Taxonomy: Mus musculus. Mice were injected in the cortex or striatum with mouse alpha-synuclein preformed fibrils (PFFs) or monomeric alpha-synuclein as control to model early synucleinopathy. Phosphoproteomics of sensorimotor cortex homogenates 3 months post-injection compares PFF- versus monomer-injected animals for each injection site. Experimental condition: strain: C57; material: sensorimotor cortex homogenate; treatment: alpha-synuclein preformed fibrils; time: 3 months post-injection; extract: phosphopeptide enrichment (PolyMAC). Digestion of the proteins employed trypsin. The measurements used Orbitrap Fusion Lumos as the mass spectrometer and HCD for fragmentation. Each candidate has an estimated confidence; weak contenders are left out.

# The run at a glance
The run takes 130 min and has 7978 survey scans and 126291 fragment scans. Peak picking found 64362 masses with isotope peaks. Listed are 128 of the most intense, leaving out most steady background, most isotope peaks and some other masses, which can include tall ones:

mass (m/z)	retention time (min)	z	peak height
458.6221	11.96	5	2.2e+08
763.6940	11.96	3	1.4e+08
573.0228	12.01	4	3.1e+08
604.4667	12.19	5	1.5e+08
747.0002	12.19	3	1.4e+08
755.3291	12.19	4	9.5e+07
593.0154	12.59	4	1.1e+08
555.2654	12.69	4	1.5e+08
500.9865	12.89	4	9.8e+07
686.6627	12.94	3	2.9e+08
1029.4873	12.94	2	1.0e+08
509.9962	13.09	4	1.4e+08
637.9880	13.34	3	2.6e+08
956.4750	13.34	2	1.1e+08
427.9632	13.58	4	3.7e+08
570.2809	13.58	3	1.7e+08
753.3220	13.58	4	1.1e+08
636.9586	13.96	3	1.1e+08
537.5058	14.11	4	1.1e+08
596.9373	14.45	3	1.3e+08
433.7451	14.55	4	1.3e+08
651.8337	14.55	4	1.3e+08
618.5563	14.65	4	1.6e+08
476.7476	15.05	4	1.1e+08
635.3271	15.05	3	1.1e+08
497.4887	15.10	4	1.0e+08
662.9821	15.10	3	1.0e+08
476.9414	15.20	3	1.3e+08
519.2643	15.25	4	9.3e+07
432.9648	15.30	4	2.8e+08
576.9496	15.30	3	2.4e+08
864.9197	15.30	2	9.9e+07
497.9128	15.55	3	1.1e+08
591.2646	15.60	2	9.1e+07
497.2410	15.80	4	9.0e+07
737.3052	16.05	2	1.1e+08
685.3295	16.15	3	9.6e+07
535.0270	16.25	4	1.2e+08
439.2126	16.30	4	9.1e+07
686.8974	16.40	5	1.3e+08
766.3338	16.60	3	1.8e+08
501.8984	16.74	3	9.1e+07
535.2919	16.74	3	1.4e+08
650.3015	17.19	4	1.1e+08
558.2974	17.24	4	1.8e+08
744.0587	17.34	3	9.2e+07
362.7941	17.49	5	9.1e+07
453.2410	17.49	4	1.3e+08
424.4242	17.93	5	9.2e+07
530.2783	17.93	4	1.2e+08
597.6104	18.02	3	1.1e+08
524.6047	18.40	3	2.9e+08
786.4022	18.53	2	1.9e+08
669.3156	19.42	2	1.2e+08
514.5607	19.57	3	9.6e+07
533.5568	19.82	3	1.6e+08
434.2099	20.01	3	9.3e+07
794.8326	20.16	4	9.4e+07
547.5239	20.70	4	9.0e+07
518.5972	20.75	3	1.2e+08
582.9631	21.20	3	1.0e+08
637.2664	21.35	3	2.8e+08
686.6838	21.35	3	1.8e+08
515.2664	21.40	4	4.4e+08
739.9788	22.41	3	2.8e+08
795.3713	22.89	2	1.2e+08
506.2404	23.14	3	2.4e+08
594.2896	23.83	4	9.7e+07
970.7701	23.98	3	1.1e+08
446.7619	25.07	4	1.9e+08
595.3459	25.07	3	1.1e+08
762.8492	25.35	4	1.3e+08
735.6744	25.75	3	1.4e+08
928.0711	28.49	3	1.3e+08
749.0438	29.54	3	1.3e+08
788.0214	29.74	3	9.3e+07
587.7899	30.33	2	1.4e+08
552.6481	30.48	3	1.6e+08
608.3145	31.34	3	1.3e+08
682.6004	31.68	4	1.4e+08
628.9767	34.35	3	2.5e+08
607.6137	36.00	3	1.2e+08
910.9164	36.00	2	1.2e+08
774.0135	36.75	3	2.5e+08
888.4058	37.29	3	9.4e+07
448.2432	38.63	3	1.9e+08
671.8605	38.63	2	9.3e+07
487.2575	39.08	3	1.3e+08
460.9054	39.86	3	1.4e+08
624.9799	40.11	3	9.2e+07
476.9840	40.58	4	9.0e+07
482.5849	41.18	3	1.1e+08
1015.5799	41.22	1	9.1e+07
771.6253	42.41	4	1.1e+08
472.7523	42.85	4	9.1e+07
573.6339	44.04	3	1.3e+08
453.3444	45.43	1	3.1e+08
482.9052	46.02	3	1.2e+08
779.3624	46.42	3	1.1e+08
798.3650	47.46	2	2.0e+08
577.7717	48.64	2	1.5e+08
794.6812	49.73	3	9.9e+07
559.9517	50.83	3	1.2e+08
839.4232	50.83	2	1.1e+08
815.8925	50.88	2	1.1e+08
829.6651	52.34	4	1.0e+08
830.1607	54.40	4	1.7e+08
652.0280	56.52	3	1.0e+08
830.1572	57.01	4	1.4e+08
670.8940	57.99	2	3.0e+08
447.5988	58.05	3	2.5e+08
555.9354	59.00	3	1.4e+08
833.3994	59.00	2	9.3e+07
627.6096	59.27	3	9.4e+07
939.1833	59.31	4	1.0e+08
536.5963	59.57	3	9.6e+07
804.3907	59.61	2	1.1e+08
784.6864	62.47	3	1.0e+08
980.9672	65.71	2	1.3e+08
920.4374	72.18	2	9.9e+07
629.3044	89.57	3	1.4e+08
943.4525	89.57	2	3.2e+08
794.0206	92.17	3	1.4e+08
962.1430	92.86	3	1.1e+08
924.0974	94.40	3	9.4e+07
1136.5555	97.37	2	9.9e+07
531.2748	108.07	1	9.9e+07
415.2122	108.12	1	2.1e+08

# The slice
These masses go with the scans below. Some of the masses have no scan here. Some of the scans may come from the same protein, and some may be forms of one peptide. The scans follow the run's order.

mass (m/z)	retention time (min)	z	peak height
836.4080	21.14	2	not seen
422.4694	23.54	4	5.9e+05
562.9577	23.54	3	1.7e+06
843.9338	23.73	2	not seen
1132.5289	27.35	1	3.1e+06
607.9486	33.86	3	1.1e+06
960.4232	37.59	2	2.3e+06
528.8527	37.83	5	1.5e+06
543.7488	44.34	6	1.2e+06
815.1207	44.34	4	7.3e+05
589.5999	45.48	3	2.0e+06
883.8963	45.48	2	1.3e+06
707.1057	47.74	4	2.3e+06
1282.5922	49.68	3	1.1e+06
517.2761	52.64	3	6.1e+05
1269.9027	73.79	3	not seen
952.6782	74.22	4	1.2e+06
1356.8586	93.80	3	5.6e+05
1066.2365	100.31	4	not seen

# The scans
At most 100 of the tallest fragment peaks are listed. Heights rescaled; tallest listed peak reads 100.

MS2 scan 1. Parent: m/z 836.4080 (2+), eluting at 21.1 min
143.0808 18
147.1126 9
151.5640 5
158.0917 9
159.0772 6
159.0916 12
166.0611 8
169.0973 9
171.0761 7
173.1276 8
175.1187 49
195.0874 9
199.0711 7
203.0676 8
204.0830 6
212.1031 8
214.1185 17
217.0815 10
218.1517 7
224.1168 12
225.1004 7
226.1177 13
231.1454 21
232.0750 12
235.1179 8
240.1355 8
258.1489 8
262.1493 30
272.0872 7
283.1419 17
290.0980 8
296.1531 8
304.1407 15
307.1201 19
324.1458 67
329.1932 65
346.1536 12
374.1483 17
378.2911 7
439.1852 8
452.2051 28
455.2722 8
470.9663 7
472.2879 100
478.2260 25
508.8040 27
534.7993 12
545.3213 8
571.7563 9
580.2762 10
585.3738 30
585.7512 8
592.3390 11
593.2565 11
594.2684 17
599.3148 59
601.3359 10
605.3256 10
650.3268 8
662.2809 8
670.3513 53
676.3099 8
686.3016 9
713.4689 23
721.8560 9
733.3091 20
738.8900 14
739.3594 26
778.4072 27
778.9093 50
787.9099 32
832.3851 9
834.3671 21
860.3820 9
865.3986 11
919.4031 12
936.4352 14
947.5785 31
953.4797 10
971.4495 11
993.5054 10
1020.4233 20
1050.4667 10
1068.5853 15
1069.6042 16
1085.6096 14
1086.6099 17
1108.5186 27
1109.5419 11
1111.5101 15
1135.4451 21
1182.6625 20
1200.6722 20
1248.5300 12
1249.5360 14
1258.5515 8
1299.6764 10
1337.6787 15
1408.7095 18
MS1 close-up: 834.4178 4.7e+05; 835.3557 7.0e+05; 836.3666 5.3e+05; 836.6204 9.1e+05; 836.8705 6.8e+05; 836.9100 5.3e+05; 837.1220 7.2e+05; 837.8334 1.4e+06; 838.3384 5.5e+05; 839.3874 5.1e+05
Peak assignments: [(143.08, "b2"), (158.09, "y1-NH3"), (175.12, "y1"), (214.12, "b3"), (262.15, "y2"), (346.15, "a4"), (374.15, "b4"), (472.29, "y4"), (508.80, "y9-H3PO4(2+)"), (585.37, "y5"), (713.47, "y6"), (947.58, "y8"), (1200.67, "y11-H3PO4")]
Possible identities:
#1 AAAC(+57.02)PSS(+79.97)PHKIPLSR	fairly confident

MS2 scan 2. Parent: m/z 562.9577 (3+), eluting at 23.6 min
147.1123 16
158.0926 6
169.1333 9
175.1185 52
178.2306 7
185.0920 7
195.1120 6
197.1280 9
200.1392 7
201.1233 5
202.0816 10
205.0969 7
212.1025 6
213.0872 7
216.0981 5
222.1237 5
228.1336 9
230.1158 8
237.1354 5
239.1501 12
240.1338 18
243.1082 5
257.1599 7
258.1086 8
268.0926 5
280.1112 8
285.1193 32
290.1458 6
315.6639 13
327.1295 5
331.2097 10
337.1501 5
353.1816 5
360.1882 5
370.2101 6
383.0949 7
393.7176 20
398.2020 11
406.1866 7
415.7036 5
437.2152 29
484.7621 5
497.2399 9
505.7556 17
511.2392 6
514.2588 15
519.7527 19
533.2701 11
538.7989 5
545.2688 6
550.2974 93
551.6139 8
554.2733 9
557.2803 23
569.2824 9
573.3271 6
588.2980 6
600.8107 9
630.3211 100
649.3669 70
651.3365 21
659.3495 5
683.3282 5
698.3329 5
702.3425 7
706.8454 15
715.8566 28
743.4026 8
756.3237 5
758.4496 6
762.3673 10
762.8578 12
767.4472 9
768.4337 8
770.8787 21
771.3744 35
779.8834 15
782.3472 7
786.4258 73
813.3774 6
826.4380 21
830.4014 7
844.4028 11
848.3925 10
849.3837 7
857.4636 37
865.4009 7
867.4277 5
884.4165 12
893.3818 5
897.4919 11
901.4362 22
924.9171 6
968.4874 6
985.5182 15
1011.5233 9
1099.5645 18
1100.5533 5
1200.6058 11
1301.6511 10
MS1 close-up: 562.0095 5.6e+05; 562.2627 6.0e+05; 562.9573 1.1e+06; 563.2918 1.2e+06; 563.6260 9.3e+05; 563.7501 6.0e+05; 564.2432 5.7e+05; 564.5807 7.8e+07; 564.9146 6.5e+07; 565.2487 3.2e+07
Peak assignments: [(158.09, "y1-NH3"), (175.12, "y1"), (185.09, "b3-NH3(2+)"), (216.10, "internal TN"), (230.12, "internal QE-CO"), (237.14, "internal HV"), (239.15, "b2-H2O"), (240.13, "b2-NH3"), (243.11, "internal NQ"), (257.16, "b2"), (258.11, "internal QE"), (290.15, "y2"), (393.72, "y6(2+)"), (415.70, "b7(2+)"), (437.22, "y3"), (511.24, "b9-NH3(2+)"), (519.75, "b9(2+)"), (533.27, "y4-NH3"), (550.30, "y4"), (557.28, "precursor-NH3(3+)"), (569.28, "b10(2+)"), (588.30, "b5"), (600.81, "y10(2+)"), (649.37, "y5"), (651.34, "y11(2+)"), (702.34, "b6"), (706.85, "y12-H2O(2+)"), (715.86, "y12(2+)"), (770.88, "y13-H2O(2+)"), (771.37, "y13-NH3(2+)"), (779.88, "y13(2+)"), (786.43, "y6"), (813.38, "b7-NH3"), (830.40, "b7"), (857.46, "y7"), (884.42, "b8-NH3"), (901.44, "b8"), (968.49, "y8-NH3"), (985.52, "y8"), (1099.56, "y9"), (1200.61, "y10"), (1301.65, "y11")]
Possible identities:
#1 KQETTNQAHVLFDR	confident

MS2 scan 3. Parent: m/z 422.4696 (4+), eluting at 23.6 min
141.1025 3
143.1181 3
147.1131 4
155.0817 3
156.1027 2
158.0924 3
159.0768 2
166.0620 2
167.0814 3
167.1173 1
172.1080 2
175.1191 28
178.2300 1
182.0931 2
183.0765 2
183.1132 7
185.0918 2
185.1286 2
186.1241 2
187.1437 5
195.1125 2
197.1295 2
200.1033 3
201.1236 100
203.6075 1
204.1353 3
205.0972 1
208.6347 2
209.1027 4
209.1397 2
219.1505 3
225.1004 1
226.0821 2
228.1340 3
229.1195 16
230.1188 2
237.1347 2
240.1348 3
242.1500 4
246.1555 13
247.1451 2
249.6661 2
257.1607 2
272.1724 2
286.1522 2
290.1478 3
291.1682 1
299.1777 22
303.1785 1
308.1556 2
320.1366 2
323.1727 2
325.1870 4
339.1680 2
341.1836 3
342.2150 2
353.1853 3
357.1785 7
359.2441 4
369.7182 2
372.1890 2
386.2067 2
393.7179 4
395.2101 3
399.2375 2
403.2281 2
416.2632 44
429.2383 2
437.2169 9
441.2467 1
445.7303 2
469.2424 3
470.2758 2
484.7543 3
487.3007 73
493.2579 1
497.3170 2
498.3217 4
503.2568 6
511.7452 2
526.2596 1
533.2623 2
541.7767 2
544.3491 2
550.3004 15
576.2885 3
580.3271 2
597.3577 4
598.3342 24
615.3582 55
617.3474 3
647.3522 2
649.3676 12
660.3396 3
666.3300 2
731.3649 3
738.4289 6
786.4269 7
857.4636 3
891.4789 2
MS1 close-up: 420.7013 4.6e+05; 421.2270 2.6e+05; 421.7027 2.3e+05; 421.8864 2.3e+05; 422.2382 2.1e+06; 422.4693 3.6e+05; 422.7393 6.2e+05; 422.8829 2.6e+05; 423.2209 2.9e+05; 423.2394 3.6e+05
Same neutral mass as scan 2, in a different charge state and at about the same time. The peaks in common include scan 2's y1, y2, y3, y4, y5, y6, y6(2+) and y7.
Peak assignments: [(158.09, "y1-NH3"), (175.12, "y1"), (185.09, "b3-NH3(2+)"), (240.13, "b2-NH3"), (257.16, "b2"), (290.15, "y2"), (325.19, "y5(2+)"), (386.21, "b3"), (393.72, "y6(2+)"), (429.24, "y7(2+)"), (437.22, "y3"), (469.24, "b4-H2O"), (484.75, "y8-NH3(2+)"), (493.26, "y8(2+)"), (541.78, "y9-NH3(2+)"), (550.30, "y4"), (649.37, "y5"), (786.43, "y6"), (857.46, "y7")]
Possible identities:
#1 KQETTNQAHVLFDR	confident

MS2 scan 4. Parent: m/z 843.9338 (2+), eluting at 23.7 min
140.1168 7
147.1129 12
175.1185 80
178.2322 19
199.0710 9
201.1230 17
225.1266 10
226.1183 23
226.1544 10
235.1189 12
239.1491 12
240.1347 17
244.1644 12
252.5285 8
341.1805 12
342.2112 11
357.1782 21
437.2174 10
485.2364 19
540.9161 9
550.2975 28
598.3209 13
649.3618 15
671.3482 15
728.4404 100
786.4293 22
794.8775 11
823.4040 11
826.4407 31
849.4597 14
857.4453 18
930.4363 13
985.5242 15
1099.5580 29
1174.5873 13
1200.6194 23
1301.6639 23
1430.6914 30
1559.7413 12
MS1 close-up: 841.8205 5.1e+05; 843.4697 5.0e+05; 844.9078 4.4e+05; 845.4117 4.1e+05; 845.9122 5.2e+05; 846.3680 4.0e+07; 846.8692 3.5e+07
Same neutral mass as scan 2, in a different charge state and at about the same time. The peaks in common include that scan's y3, y4, y5, y6, y8, y9, y10 and y11.
Peak assignments: [(175.12, "y1"), (239.15, "b2-H2O"), (240.13, "b2-NH3"), (437.22, "y3"), (550.30, "y4"), (649.36, "y5"), (786.43, "y6"), (985.52, "y8"), (1099.56, "y9"), (1200.62, "y10"), (1301.66, "y11"), (1430.69, "y12")]
Possible identities:
#1 KQETTNQAHVLFDR	confident

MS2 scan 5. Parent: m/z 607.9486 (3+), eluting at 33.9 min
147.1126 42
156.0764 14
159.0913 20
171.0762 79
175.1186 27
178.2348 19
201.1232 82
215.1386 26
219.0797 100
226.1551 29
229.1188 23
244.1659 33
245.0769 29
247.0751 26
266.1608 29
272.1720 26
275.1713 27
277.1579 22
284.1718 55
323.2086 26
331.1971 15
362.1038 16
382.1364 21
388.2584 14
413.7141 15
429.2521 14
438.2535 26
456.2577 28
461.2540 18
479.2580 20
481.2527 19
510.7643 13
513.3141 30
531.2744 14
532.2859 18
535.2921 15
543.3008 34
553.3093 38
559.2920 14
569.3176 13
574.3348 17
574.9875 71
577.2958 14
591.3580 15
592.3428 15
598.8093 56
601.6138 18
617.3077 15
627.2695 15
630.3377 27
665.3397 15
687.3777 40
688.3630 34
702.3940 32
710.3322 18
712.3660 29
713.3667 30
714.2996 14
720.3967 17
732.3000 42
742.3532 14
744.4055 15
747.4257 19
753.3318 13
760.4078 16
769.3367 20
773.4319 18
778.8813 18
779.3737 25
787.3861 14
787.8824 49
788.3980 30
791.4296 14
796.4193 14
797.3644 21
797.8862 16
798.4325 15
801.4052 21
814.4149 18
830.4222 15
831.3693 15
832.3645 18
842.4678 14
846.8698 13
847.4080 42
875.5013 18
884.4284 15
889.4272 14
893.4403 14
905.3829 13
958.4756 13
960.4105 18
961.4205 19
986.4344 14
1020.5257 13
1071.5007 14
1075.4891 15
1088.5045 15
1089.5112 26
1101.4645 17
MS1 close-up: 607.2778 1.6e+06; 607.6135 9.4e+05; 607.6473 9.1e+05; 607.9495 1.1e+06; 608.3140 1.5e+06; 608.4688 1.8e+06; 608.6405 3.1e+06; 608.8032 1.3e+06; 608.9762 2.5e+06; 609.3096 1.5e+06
Peak assignments: [(147.11, "y1"), (201.12, "a2"), (229.12, "b2"), (710.33, "y14(2+)"), (797.36, "y16(2+)"), (905.38, "y8"), (1075.49, "y10")]
Possible identities:
#1 DLSSSSGLGLHDSSSNMK	fairly confident
Likely co-fragmented peptide: DMDELKKEVSMDDHK [z=3] - b2 247.08, y2 284.17, b3 362.10, y6 732.30, y7 831.37, y8 960.41, y9 1088.50

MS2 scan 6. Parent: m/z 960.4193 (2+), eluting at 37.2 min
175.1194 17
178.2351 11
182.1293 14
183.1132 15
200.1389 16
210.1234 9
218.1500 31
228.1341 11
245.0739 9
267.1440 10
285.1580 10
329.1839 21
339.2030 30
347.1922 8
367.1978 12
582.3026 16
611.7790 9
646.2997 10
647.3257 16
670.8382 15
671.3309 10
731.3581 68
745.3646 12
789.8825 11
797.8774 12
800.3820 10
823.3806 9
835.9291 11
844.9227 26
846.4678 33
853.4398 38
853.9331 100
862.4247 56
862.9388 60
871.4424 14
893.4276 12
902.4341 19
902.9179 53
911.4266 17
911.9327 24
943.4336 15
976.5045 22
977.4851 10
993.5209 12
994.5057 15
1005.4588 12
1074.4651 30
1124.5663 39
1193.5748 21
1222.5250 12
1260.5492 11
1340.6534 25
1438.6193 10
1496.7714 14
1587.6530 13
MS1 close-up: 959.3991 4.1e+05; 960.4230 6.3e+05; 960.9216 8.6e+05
Peak assignments: [(200.14, "a2"), (210.12, "b2-H2O"), (218.15, "y2"), (228.13, "b2"), (267.14, "b3-H2O"), (285.16, "b3"), (329.18, "y3-H2O"), (347.19, "y3"), (367.20, "b4-NH3"), (611.78, "y11(2+)"), (731.36, "y7"), (800.38, "y8-H3PO4"), (911.43, "precursor-H3PO4(2+)"), (911.93, "precursor-H3PO4(2+)+i"), (1005.46, "b9-NH3"), (1124.57, "y11-H3PO4")]
Possible identities:
#1 QVGVFS(+79.97)PARS(+79.97)PGTEEAK	confident

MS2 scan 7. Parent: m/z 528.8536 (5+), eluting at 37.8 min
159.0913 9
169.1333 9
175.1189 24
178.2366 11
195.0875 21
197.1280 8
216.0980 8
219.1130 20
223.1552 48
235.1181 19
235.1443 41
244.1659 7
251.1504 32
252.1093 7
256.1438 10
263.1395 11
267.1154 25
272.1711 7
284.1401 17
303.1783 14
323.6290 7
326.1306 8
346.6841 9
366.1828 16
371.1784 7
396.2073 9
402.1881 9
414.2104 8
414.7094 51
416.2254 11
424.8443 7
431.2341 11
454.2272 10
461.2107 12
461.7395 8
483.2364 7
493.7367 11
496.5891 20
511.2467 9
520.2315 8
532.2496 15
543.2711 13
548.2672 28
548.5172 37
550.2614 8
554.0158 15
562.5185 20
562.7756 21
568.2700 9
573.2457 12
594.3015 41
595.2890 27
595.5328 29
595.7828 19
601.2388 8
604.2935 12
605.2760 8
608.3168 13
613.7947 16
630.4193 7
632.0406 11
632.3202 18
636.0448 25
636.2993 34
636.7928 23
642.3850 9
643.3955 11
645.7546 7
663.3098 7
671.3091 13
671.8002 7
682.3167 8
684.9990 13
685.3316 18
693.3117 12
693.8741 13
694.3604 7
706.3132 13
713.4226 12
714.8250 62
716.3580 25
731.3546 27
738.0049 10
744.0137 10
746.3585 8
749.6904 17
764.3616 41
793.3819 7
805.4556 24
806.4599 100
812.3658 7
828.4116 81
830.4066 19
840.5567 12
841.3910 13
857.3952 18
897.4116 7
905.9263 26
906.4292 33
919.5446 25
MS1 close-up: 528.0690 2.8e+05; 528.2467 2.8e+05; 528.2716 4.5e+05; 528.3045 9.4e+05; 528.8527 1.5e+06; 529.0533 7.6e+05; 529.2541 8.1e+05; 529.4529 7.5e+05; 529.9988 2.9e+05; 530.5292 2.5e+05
Peak assignments: [(159.09, "imm(W)"), (175.12, "y1"), (235.14, "a2"), (252.11, "internal GHG"), (263.14, "b2"), (303.18, "y3"), (326.13, "internal MGH"), (366.18, "y6(2+)"), (414.21, "y4-NH3"), (414.71, "y7(2+)"), (431.23, "y4"), (483.24, "y8(2+)"), (548.27, "b10-H2O(2+)"), (594.30, "y5"), (604.29, "y15(3+)"), (605.28, "y10-NH3(2+)"), (613.79, "y10(2+)"), (671.31, "y11(2+)"), (685.00, "y18(3+)"), (685.33, "y18(3+)+i"), (706.31, "y12-NH3(2+)"), (714.83, "y12(2+)"), (731.35, "y6"), (749.69, "y20(3+)"), (764.36, "y13(2+)"), (793.38, "y21(3+)"), (828.41, "y7"), (830.41, "b8"), (857.40, "y14(2+)"), (897.41, "y15-NH3(2+)"), (905.93, "y15(2+)"), (906.43, "y15(2+)+i")]
Possible identities:
#1 VYMGHGGKPWVSDFNHPHYQAGR	confident

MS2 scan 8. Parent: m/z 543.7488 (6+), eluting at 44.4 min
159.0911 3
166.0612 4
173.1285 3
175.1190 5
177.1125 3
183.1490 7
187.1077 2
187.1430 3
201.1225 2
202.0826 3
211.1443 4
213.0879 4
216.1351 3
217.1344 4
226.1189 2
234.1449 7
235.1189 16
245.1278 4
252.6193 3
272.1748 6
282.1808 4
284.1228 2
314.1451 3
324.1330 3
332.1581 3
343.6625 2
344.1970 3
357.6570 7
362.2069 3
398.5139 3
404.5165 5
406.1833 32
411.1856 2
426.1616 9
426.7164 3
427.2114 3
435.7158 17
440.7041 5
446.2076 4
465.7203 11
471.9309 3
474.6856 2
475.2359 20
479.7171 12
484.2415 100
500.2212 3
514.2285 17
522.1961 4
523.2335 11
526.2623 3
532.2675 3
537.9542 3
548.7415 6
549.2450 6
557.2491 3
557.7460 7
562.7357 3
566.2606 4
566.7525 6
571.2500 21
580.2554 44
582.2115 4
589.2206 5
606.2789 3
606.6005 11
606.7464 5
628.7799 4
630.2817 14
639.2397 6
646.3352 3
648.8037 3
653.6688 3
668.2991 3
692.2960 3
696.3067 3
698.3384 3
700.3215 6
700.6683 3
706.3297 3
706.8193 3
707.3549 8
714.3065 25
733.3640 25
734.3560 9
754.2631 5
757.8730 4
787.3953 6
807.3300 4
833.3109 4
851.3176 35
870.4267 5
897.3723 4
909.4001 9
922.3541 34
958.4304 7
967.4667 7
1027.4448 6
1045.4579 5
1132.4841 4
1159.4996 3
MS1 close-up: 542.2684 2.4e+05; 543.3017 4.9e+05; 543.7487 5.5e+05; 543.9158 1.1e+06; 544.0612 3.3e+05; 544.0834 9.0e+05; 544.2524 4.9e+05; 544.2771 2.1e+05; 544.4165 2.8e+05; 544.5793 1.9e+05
Peak assignments: [(183.15, "internal PL-CO"), (202.08, "internal SN"), (211.14, "internal PL"), (213.09, "internal PD"), (216.14, "y2-H2O"), (234.14, "y2"), (235.12, "internal PH"), (245.13, "y6(3+)"), (282.18, "internal PLA"), (284.12, "internal APD"), (332.16, "internal PFS"), (344.20, "y3-H2O"), (357.66, "b6(2+)"), (362.21, "y3"), (406.18, "b7(2+)"), (426.72, "y7-H2O(2+)"), (435.72, "y7(2+)"), (446.21, "internal PFSN"), (475.24, "y8-H2O(2+)"), (479.72, "b8(2+)"), (484.24, "y8(2+)"), (514.23, "b9-H2O(2+)"), (522.20, "internal PDGHD"), (523.23, "b9(2+)"), (571.25, "b10-H2O(2+)"), (580.26, "b10(2+)"), (606.28, "internal PHSFH"), (606.60, "y16(3+)"), (628.78, "b11(2+)"), (630.28, "y17(3+)"), (646.34, "y5"), (648.80, "y11(2+)"), (700.32, "y19(3+)"), (714.31, "b6"), (733.36, "y6"), (870.43, "y7"), (909.40, "y16(2+)"), (958.43, "b8"), (967.47, "y8"), (1027.44, "b9-H2O"), (1045.46, "b9"), (1159.50, "b10")]
Possible identities:
#1 PERDSEPFSNPLAPDGHDVDDPHSFHQSK	confident

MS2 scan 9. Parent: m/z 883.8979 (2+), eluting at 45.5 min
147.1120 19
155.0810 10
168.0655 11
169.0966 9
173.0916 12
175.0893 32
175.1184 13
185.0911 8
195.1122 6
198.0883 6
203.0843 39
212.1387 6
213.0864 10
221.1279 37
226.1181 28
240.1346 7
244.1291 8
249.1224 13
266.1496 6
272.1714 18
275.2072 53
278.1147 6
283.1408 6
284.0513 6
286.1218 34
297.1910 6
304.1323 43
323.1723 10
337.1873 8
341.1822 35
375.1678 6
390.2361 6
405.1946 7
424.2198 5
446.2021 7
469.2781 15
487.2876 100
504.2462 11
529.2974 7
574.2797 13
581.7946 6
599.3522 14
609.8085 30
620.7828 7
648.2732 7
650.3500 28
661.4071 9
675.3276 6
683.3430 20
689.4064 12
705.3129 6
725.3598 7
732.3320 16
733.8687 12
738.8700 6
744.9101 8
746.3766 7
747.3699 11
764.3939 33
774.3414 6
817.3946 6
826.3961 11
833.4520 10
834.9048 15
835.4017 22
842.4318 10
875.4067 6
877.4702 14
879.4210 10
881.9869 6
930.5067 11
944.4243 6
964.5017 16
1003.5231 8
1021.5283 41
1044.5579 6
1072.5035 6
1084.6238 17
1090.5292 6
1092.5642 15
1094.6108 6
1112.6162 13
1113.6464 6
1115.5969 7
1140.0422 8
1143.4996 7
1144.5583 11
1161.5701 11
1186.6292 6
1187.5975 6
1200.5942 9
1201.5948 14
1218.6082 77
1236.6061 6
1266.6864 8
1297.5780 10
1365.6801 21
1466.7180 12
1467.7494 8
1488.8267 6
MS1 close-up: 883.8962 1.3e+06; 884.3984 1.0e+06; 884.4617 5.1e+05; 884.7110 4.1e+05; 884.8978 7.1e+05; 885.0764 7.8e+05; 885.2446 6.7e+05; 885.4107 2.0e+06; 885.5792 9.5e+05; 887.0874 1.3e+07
Peak assignments: [(147.11, "y1"), (155.08, "internal AT-H2O"), (173.09, "internal AT"), (175.09, "a2"), (185.09, "internal PD-CO"), (203.08, "b2"), (213.09, "internal PD"), (221.13, "internal TF-CO"), (244.13, "internal DK"), (249.12, "internal TF"), (275.21, "y2"), (278.11, "internal NY"), (286.12, "b3-H2O"), (304.13, "b3"), (341.18, "internal PDK"), (375.17, "internal NYP"), (390.24, "y3"), (469.28, "y4-H2O"), (487.29, "y4"), (504.25, "internal YPDK"), (609.81, "y12-H3PO4(2+)"), (648.27, "b7-H3PO4"), (650.35, "y5"), (683.34, "y13-H3PO4(2+)"), (732.33, "y13(2+)"), (733.87, "y14-H3PO4(2+)"), (746.38, "y6-H2O"), (747.37, "y6-NH3"), (764.39, "y6"), (774.34, "y14-NH3(2+)"), (834.90, "precursor-H3PO4(2+)"), (835.40, "precursor-H3PO4(2+)+i"), (877.47, "y7"), (964.50, "y8"), (1003.52, "y9-H2O"), (1021.53, "y9"), (1092.56, "y10"), (1218.61, "y12-H3PO4"), (1365.68, "y13-H3PO4"), (1466.72, "y14-H3PO4")]
Possible identities:
#1 MATFGS(+79.97)AGSINYPDKK	confident

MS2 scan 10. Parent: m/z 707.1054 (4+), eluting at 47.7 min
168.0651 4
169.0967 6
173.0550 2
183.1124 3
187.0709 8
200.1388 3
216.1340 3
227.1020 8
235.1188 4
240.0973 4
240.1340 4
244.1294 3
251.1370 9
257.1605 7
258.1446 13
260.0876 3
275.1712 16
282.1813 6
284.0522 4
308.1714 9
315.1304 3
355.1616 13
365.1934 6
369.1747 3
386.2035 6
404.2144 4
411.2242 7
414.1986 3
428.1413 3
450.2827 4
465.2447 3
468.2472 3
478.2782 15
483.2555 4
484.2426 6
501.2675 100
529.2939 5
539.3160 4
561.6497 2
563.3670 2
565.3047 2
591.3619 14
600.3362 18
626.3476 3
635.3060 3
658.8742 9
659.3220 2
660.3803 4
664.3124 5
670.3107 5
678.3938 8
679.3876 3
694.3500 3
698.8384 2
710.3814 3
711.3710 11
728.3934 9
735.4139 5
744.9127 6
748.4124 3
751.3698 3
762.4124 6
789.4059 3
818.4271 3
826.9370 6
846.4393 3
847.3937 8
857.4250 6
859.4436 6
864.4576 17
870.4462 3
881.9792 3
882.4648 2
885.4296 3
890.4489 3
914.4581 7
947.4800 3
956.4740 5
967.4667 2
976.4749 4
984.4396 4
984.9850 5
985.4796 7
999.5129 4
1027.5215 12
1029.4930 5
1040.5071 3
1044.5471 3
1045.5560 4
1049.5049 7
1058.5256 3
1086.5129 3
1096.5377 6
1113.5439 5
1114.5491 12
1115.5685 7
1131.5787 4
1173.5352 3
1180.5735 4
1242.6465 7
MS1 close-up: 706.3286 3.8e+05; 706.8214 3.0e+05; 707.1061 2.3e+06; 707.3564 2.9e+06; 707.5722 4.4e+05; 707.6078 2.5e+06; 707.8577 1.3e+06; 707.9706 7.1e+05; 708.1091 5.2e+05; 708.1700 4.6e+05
Peak assignments: [(169.10, "internal PA"), (173.06, "internal GD"), (187.07, "internal GE"), (216.13, "internal SK"), (227.10, "internal PE"), (251.14, "y4(2+)"), (257.16, "y2-H2O"), (258.14, "y2-NH3"), (260.09, "internal SGD"), (275.17, "y2"), (282.18, "internal PAL"), (308.17, "b3"), (315.13, "internal GEQ"), (355.16, "internal PEQ"), (365.19, "b4"), (386.20, "y3-H2O"), (404.21, "y3"), (411.22, "internal PALE"), (414.20, "internal GEQV"), (450.28, "a5"), (478.28, "b5"), (483.26, "y4-H2O"), (484.24, "y4-NH3"), (501.27, "y4"), (563.37, "a6"), (591.36, "b6"), (600.34, "y5"), (660.38, "b7-H2O"), (678.39, "b7"), (710.38, "y6-H2O"), (711.37, "y6-NH3"), (728.39, "y6"), (735.41, "b8"), (762.41, "b15(2+)"), (818.43, "b16-NH3(2+)"), (826.94, "b16(2+)"), (846.44, "b9-H2O"), (864.46, "b9"), (870.45, "b17(2+)"), (890.45, "b18-NH3(2+)"), (914.46, "y8"), (947.48, "b19-H2O(2+)"), (956.47, "b19(2+)"), (976.47, "b20-NH3(2+)"), (984.99, "b20(2+)"), (985.48, "b20(2+)+i"), (1027.52, "b10"), (1029.49, "y9"), (1040.51, "b21-H2O(2+)"), (1049.50, "b21(2+)"), (1086.51, "y10"), (1096.54, "b11-H2O"), (1113.54, "b22(2+)"), (1114.55, "b11"), (1173.54, "y11"), (1242.65, "b12")]
Possible identities:
#1 LGHGLLSGEYSKPALESGDGEQVPEQK	confident

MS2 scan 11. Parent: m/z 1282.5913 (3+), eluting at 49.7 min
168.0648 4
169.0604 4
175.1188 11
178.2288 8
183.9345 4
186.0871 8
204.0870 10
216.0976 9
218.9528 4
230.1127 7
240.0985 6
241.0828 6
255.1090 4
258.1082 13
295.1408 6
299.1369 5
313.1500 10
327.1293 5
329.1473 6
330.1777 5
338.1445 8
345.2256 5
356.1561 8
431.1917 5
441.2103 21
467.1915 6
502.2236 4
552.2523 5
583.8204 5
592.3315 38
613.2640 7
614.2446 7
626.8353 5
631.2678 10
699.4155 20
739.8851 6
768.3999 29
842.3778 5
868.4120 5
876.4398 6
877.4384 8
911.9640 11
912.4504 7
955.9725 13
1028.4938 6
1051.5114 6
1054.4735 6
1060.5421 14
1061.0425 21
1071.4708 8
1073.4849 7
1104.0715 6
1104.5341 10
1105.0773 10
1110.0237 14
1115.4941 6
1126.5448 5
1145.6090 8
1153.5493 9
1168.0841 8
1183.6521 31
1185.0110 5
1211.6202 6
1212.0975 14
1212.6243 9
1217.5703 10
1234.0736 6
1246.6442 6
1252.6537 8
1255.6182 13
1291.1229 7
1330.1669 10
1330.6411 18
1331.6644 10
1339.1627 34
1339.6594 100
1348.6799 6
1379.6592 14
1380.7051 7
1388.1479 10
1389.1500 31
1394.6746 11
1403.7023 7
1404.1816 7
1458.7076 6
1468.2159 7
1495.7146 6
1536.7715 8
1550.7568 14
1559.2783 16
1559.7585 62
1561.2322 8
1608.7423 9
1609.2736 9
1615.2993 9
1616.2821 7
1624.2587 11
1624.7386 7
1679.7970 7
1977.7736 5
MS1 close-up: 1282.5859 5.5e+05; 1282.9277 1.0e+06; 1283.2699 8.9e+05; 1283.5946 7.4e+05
Peak assignments: [(169.06, "b2-NH3"), (175.12, "y1"), (186.09, "b2"), (216.10, "internal SGA"), (255.11, "b3-H2O"), (295.14, "internal PSQ-H2O"), (313.15, "internal PSQ"), (329.15, "internal PGSS"), (345.23, "y3"), (356.16, "b4-H2O"), (431.19, "internal NSTQ"), (441.21, "internal PSQQ"), (502.22, "b5"), (583.82, "y12-NH3(2+)"), (592.33, "y12(2+)"), (614.24, "b6-NH3"), (626.84, "y13-H3PO4(2+)"), (631.27, "b6"), (699.42, "y7"), (739.89, "y15-H3PO4(2+)"), (768.40, "y16-H3PO4(2+)"), (876.44, "y18-H3PO4(2+)"), (911.96, "y19-H3PO4(2+)"), (1060.54, "y22-H3PO4(2+)"), (1061.04, "y22-H3PO4(2+)+i"), (1071.47, "b10"), (1168.08, "y25-H3PO4(2+)"), (1183.65, "y12"), (1339.16, "y29-H3PO4(2+)"), (1339.66, "y29-H3PO4(2+)+i"), (1388.15, "y29(2+)")]
Possible identities:
#1 ANSTQEPSQQPASSGASPLSASEGPES(+79.97)PGSSRPSVAGLR	fairly confident

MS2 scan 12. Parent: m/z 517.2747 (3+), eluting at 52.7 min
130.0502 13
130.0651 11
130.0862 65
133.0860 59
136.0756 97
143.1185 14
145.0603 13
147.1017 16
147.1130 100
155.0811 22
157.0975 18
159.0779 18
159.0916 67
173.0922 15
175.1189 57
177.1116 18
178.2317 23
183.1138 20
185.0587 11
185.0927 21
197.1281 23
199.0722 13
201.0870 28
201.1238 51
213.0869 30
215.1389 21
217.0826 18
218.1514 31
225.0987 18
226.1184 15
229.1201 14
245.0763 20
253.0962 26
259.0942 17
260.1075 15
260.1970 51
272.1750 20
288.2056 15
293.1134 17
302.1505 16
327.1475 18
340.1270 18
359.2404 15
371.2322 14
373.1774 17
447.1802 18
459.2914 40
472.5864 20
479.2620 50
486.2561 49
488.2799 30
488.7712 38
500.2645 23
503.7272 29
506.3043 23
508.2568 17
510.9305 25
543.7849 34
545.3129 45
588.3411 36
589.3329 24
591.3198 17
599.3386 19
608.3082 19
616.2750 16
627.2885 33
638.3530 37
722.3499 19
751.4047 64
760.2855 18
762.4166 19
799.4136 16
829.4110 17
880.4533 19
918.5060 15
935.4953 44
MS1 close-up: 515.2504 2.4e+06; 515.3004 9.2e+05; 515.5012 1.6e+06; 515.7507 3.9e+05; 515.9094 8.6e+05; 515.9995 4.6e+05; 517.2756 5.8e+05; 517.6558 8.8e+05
Peak assignments: [(130.09, "y1-NH3"), (136.08, "imm(Y)"), (147.11, "y1"), (226.12, "b2-H2O"), (260.20, "y2"), (371.23, "y3-NH3"), (373.18, "b3"), (459.29, "y4"), (486.26, "b4"), (588.34, "y5"), (589.33, "y10(2+)"), (599.34, "b5"), (751.40, "y6"), (799.41, "b7"), (880.45, "y7")]
Possible identities:
#1 DKEIIAEYEAQIK	confident

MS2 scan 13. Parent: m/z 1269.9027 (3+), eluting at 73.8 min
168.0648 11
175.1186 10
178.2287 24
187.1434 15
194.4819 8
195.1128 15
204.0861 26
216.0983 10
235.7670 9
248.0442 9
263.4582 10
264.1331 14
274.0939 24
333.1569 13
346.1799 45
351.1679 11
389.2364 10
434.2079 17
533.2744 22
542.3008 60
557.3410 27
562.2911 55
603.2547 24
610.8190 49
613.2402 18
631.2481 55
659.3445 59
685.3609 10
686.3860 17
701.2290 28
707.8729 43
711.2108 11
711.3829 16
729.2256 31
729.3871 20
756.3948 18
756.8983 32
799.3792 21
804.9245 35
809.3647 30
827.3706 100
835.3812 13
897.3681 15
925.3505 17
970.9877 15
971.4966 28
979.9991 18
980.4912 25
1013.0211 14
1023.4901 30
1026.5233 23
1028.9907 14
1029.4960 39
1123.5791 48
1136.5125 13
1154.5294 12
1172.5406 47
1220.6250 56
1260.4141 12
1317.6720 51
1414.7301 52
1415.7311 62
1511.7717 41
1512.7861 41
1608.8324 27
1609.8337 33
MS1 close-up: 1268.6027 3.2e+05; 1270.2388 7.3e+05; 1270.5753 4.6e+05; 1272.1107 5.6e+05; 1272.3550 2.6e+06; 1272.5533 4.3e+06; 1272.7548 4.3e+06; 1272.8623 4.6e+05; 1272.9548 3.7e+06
Peak assignments: [(175.12, "y1"), (346.18, "internal TML"), (557.34, "y5"), (562.29, "y10(2+)"), (610.82, "y11(2+)"), (659.34, "y12(2+)"), (686.39, "y6"), (707.87, "y13(2+)"), (756.39, "y14(2+)"), (756.90, "y14(2+)+i"), (804.92, "y15(2+)"), (980.00, "y19-H3PO4(2+)"), (1026.52, "y9"), (1028.99, "y19(2+)"), (1123.58, "y10"), (1220.63, "y11"), (1317.67, "y12"), (1414.73, "y13"), (1415.73, "y13+i"), (1511.77, "y14"), (1512.79, "y14+i"), (1608.83, "y15"), (1609.83, "y15+i")]
Possible identities:
#1 T(+79.97)LGSQSFNTSDSTMLTPPSS(+79.97)PPPPPPPNEEPATLR	doubtful
#2 TLGSQS(+79.97)FNTSDSTMLTPPSS(+79.97)PPPPPPPNEEPATLR	doubtful
#3 TLGSQSFNTSDSTMLT(+79.97)PPSS(+79.97)PPPPPPPNEEPATLR	doubtful
#4 TLGS(+79.97)QSFNTSDSTMLTPPSS(+79.97)PPPPPPPNEEPATLR	doubtful
The fragments leave the site open.

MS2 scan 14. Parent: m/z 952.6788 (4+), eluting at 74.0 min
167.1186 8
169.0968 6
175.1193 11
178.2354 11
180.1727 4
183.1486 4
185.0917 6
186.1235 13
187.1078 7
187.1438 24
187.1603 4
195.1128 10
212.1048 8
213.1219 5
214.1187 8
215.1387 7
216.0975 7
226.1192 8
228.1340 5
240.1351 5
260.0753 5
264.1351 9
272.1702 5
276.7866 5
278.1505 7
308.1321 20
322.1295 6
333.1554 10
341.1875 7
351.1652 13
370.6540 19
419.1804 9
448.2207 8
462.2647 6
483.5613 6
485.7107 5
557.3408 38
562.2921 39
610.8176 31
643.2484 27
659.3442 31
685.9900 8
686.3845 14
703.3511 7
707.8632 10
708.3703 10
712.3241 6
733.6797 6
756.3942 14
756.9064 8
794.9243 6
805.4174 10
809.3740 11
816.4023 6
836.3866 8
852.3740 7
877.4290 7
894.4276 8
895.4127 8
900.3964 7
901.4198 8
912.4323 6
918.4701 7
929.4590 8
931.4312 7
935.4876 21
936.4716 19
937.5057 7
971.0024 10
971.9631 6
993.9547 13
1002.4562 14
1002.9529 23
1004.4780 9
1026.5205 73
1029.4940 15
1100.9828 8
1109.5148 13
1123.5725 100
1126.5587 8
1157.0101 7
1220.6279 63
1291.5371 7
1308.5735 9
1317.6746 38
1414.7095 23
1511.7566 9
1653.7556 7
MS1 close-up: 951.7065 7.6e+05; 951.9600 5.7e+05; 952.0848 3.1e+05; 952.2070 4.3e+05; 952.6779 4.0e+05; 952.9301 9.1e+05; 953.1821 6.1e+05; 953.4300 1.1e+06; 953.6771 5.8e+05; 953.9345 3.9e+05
Peak assignments: [(167.12, "internal PP-CO"), (169.10, "internal PA"), (175.12, "y1"), (185.09, "internal PS"), (186.12, "y3-H2O(2+)"), (187.14, "a2"), (195.11, "internal PP"), (212.10, "internal PN"), (215.14, "b2"), (216.10, "internal SQ"), (341.19, "b4-H2O"), (557.34, "y5"), (562.29, "y10(2+)"), (610.82, "y11(2+)"), (643.25, "internal PPSS(+79.97)PP"), (659.34, "y12(2+)"), (686.38, "y6"), (703.35, "b7-H2O"), (707.86, "y13(2+)"), (708.37, "y13(2+)+i"), (756.39, "y14(2+)"), (912.43, "y8-NH3"), (929.46, "y8"), (971.96, "y18-NH3(2+)"), (1026.52, "y9"), (1123.57, "y10"), (1220.63, "y11"), (1308.57, "b13-H2O"), (1317.67, "y12"), (1414.71, "y13"), (1653.76, "b16-H3PO4")]
Possible identities:
#1 TLGSQSFNTSDSTMLT(+79.97)PPSS(+79.97)PPPPPPPNEEPATLR	doubtful
#2 TLGS(+79.97)QSFNTSDSTMLTPPSS(+79.97)PPPPPPPNEEPATLR	doubtful
#3 TLGSQS(+79.97)FNTSDSTMLTPPSS(+79.97)PPPPPPPNEEPATLR	doubtful
#4 TLGS(+79.97)QSFNTSDSTMLT(+79.97)PPSSPPPPPPPNEEPATLR	doubtful
The fragments leave the site open.

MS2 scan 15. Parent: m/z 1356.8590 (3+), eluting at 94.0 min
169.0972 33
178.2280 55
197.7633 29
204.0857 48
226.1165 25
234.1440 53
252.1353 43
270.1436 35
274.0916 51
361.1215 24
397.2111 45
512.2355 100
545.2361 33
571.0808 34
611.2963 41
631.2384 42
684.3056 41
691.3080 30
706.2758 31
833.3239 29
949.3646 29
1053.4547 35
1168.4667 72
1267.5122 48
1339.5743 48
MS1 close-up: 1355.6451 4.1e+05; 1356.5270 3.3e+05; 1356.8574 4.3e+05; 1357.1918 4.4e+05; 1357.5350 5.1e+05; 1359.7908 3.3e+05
Peak assignments: [(169.10, "internal PA"), (234.14, "y2"), (252.14, "internal PAT-H2O"), (270.14, "internal PAT"), (397.21, "y3"), (512.24, "y4"), (611.30, "y5"), (631.24, "internal PATMDD"), (691.31, "b6-NH3"), (1053.45, "y9-H3PO4"), (1168.47, "y10-H3PO4"), (1267.51, "y11-H3PO4")]
Possible identities:
#1 QLGDFFGMSNSYAEC(+57.02)YPATMDDMAVDS(+79.97)DEEVDYSK selected as M+1	tentative

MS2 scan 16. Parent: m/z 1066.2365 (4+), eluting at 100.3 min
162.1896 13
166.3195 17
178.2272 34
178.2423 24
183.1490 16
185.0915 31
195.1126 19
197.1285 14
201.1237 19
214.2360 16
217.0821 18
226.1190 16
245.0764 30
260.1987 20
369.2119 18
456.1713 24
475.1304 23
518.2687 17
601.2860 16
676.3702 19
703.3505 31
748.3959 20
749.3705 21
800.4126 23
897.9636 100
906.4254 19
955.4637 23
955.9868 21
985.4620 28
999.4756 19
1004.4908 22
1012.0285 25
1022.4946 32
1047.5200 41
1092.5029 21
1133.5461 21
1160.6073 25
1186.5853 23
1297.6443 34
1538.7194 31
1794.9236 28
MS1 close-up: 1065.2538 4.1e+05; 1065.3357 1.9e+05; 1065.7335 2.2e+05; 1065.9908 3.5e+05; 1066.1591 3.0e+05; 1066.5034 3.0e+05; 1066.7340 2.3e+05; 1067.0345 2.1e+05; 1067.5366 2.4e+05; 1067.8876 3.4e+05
Peak assignments: [(260.20, "y2"), (369.21, "internal PSLA"), (456.17, "internal PDGAD"), (475.13, "internal DEDD"), (676.37, "y6"), (749.37, "y13(2+)"), (897.96, "y16(2+)"), (955.46, "y17(2+)"), (1012.03, "y18(2+)"), (1047.52, "y9"), (1160.61, "y10"), (1794.92, "y16")]
Possible identities:
#1 LGTIT(+79.97)PDGADVYSYDEDDMVLDPSLAEHLSHFGIDMLK selected as M+2	doubtful
#2 LGTITPDGADVYS(+79.97)YDEDDMVLDPSLAEHLSHFGIDMLK selected as M+2	doubtful
#3 LGT(+79.97)ITPDGADVYSYDEDDMVLDPSLAEHLSHFGIDMLK selected as M+2	doubtful
The fragments leave the site open.

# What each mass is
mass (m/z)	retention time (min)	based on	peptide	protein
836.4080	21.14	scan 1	AAAC(+57.02)PSS(+79.97)PHKIPLSR	Srgap3
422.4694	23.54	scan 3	KQETTNQAHVLFDR	Mical3
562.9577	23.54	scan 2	KQETTNQAHVLFDR	Mical3
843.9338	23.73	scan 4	KQETTNQAHVLFDR	Mical3
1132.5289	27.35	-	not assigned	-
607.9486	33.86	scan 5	DLSSSSGLGLHDSSSNMK	Mical3
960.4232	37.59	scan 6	QVGVFS(+79.97)PARS(+79.97)PGTEEAK	Mical3
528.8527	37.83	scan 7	VYMGHGGKPWVSDFNHPHYQAGR	Cndp2
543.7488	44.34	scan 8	PERDSEPFSNPLAPDGHDVDDPHSFHQSK	Ik
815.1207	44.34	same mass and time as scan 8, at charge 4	PERDSEPFSNPLAPDGHDVDDPHSFHQSK	Ik
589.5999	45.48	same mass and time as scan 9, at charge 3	MATFGS(+79.97)AGSINYPDKK	Srgap3
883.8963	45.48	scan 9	MATFGS(+79.97)AGSINYPDKK	Srgap3
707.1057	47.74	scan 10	LGHGLLSGEYSKPALESGDGEQVPEQK	Usp5
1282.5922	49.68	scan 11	ANSTQEPSQQPASSGASPLSASEGPES(+79.97)PGSSRPSVAGLR	Pdlim5
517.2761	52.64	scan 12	DKEIIAEYEAQIK	Srgap3
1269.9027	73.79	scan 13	T(+79.97)LGSQSFNTSDSTMLTPPSS(+79.97)PPPPPPPNEEPATLR (only a guess)	Mical3, if the peptide is right
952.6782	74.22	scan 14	TLGSQSFNTSDSTMLT(+79.97)PPSS(+79.97)PPPPPPPNEEPATLR (only a guess)	Mical3, if the peptide is right
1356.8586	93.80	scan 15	QLGDFFGMSNSYAEC(+57.02)YPATMDDMAVDS(+79.97)DEEVDYSK selected as M+1 (uncertain)	Ik, if the peptide is right
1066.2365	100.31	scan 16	LGTIT(+79.97)PDGADVYSYDEDDMVLDPSLAEHLSHFGIDMLK selected as M+2 (only a guess)	Usp5, if the peptide is right

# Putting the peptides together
- Scans 1, 9 and 12: 3 peptides of SLIT-ROBO Rho GTPase-activating protein 3 (Srgap3, Q812A2). These scans cover residues 10-22, 889-903 and 914-929 of its 1099 residues.
- Scans 2, 3, 4, 5 and 6: 3 peptides of [F-actin]-monooxygenase MICAL3 (Mical3, Q8CJ19). These scans cover residues 5-18, 1162-1178 and 1419-1436 of its 1993 residues. Scans 13 and 14 may belong here too.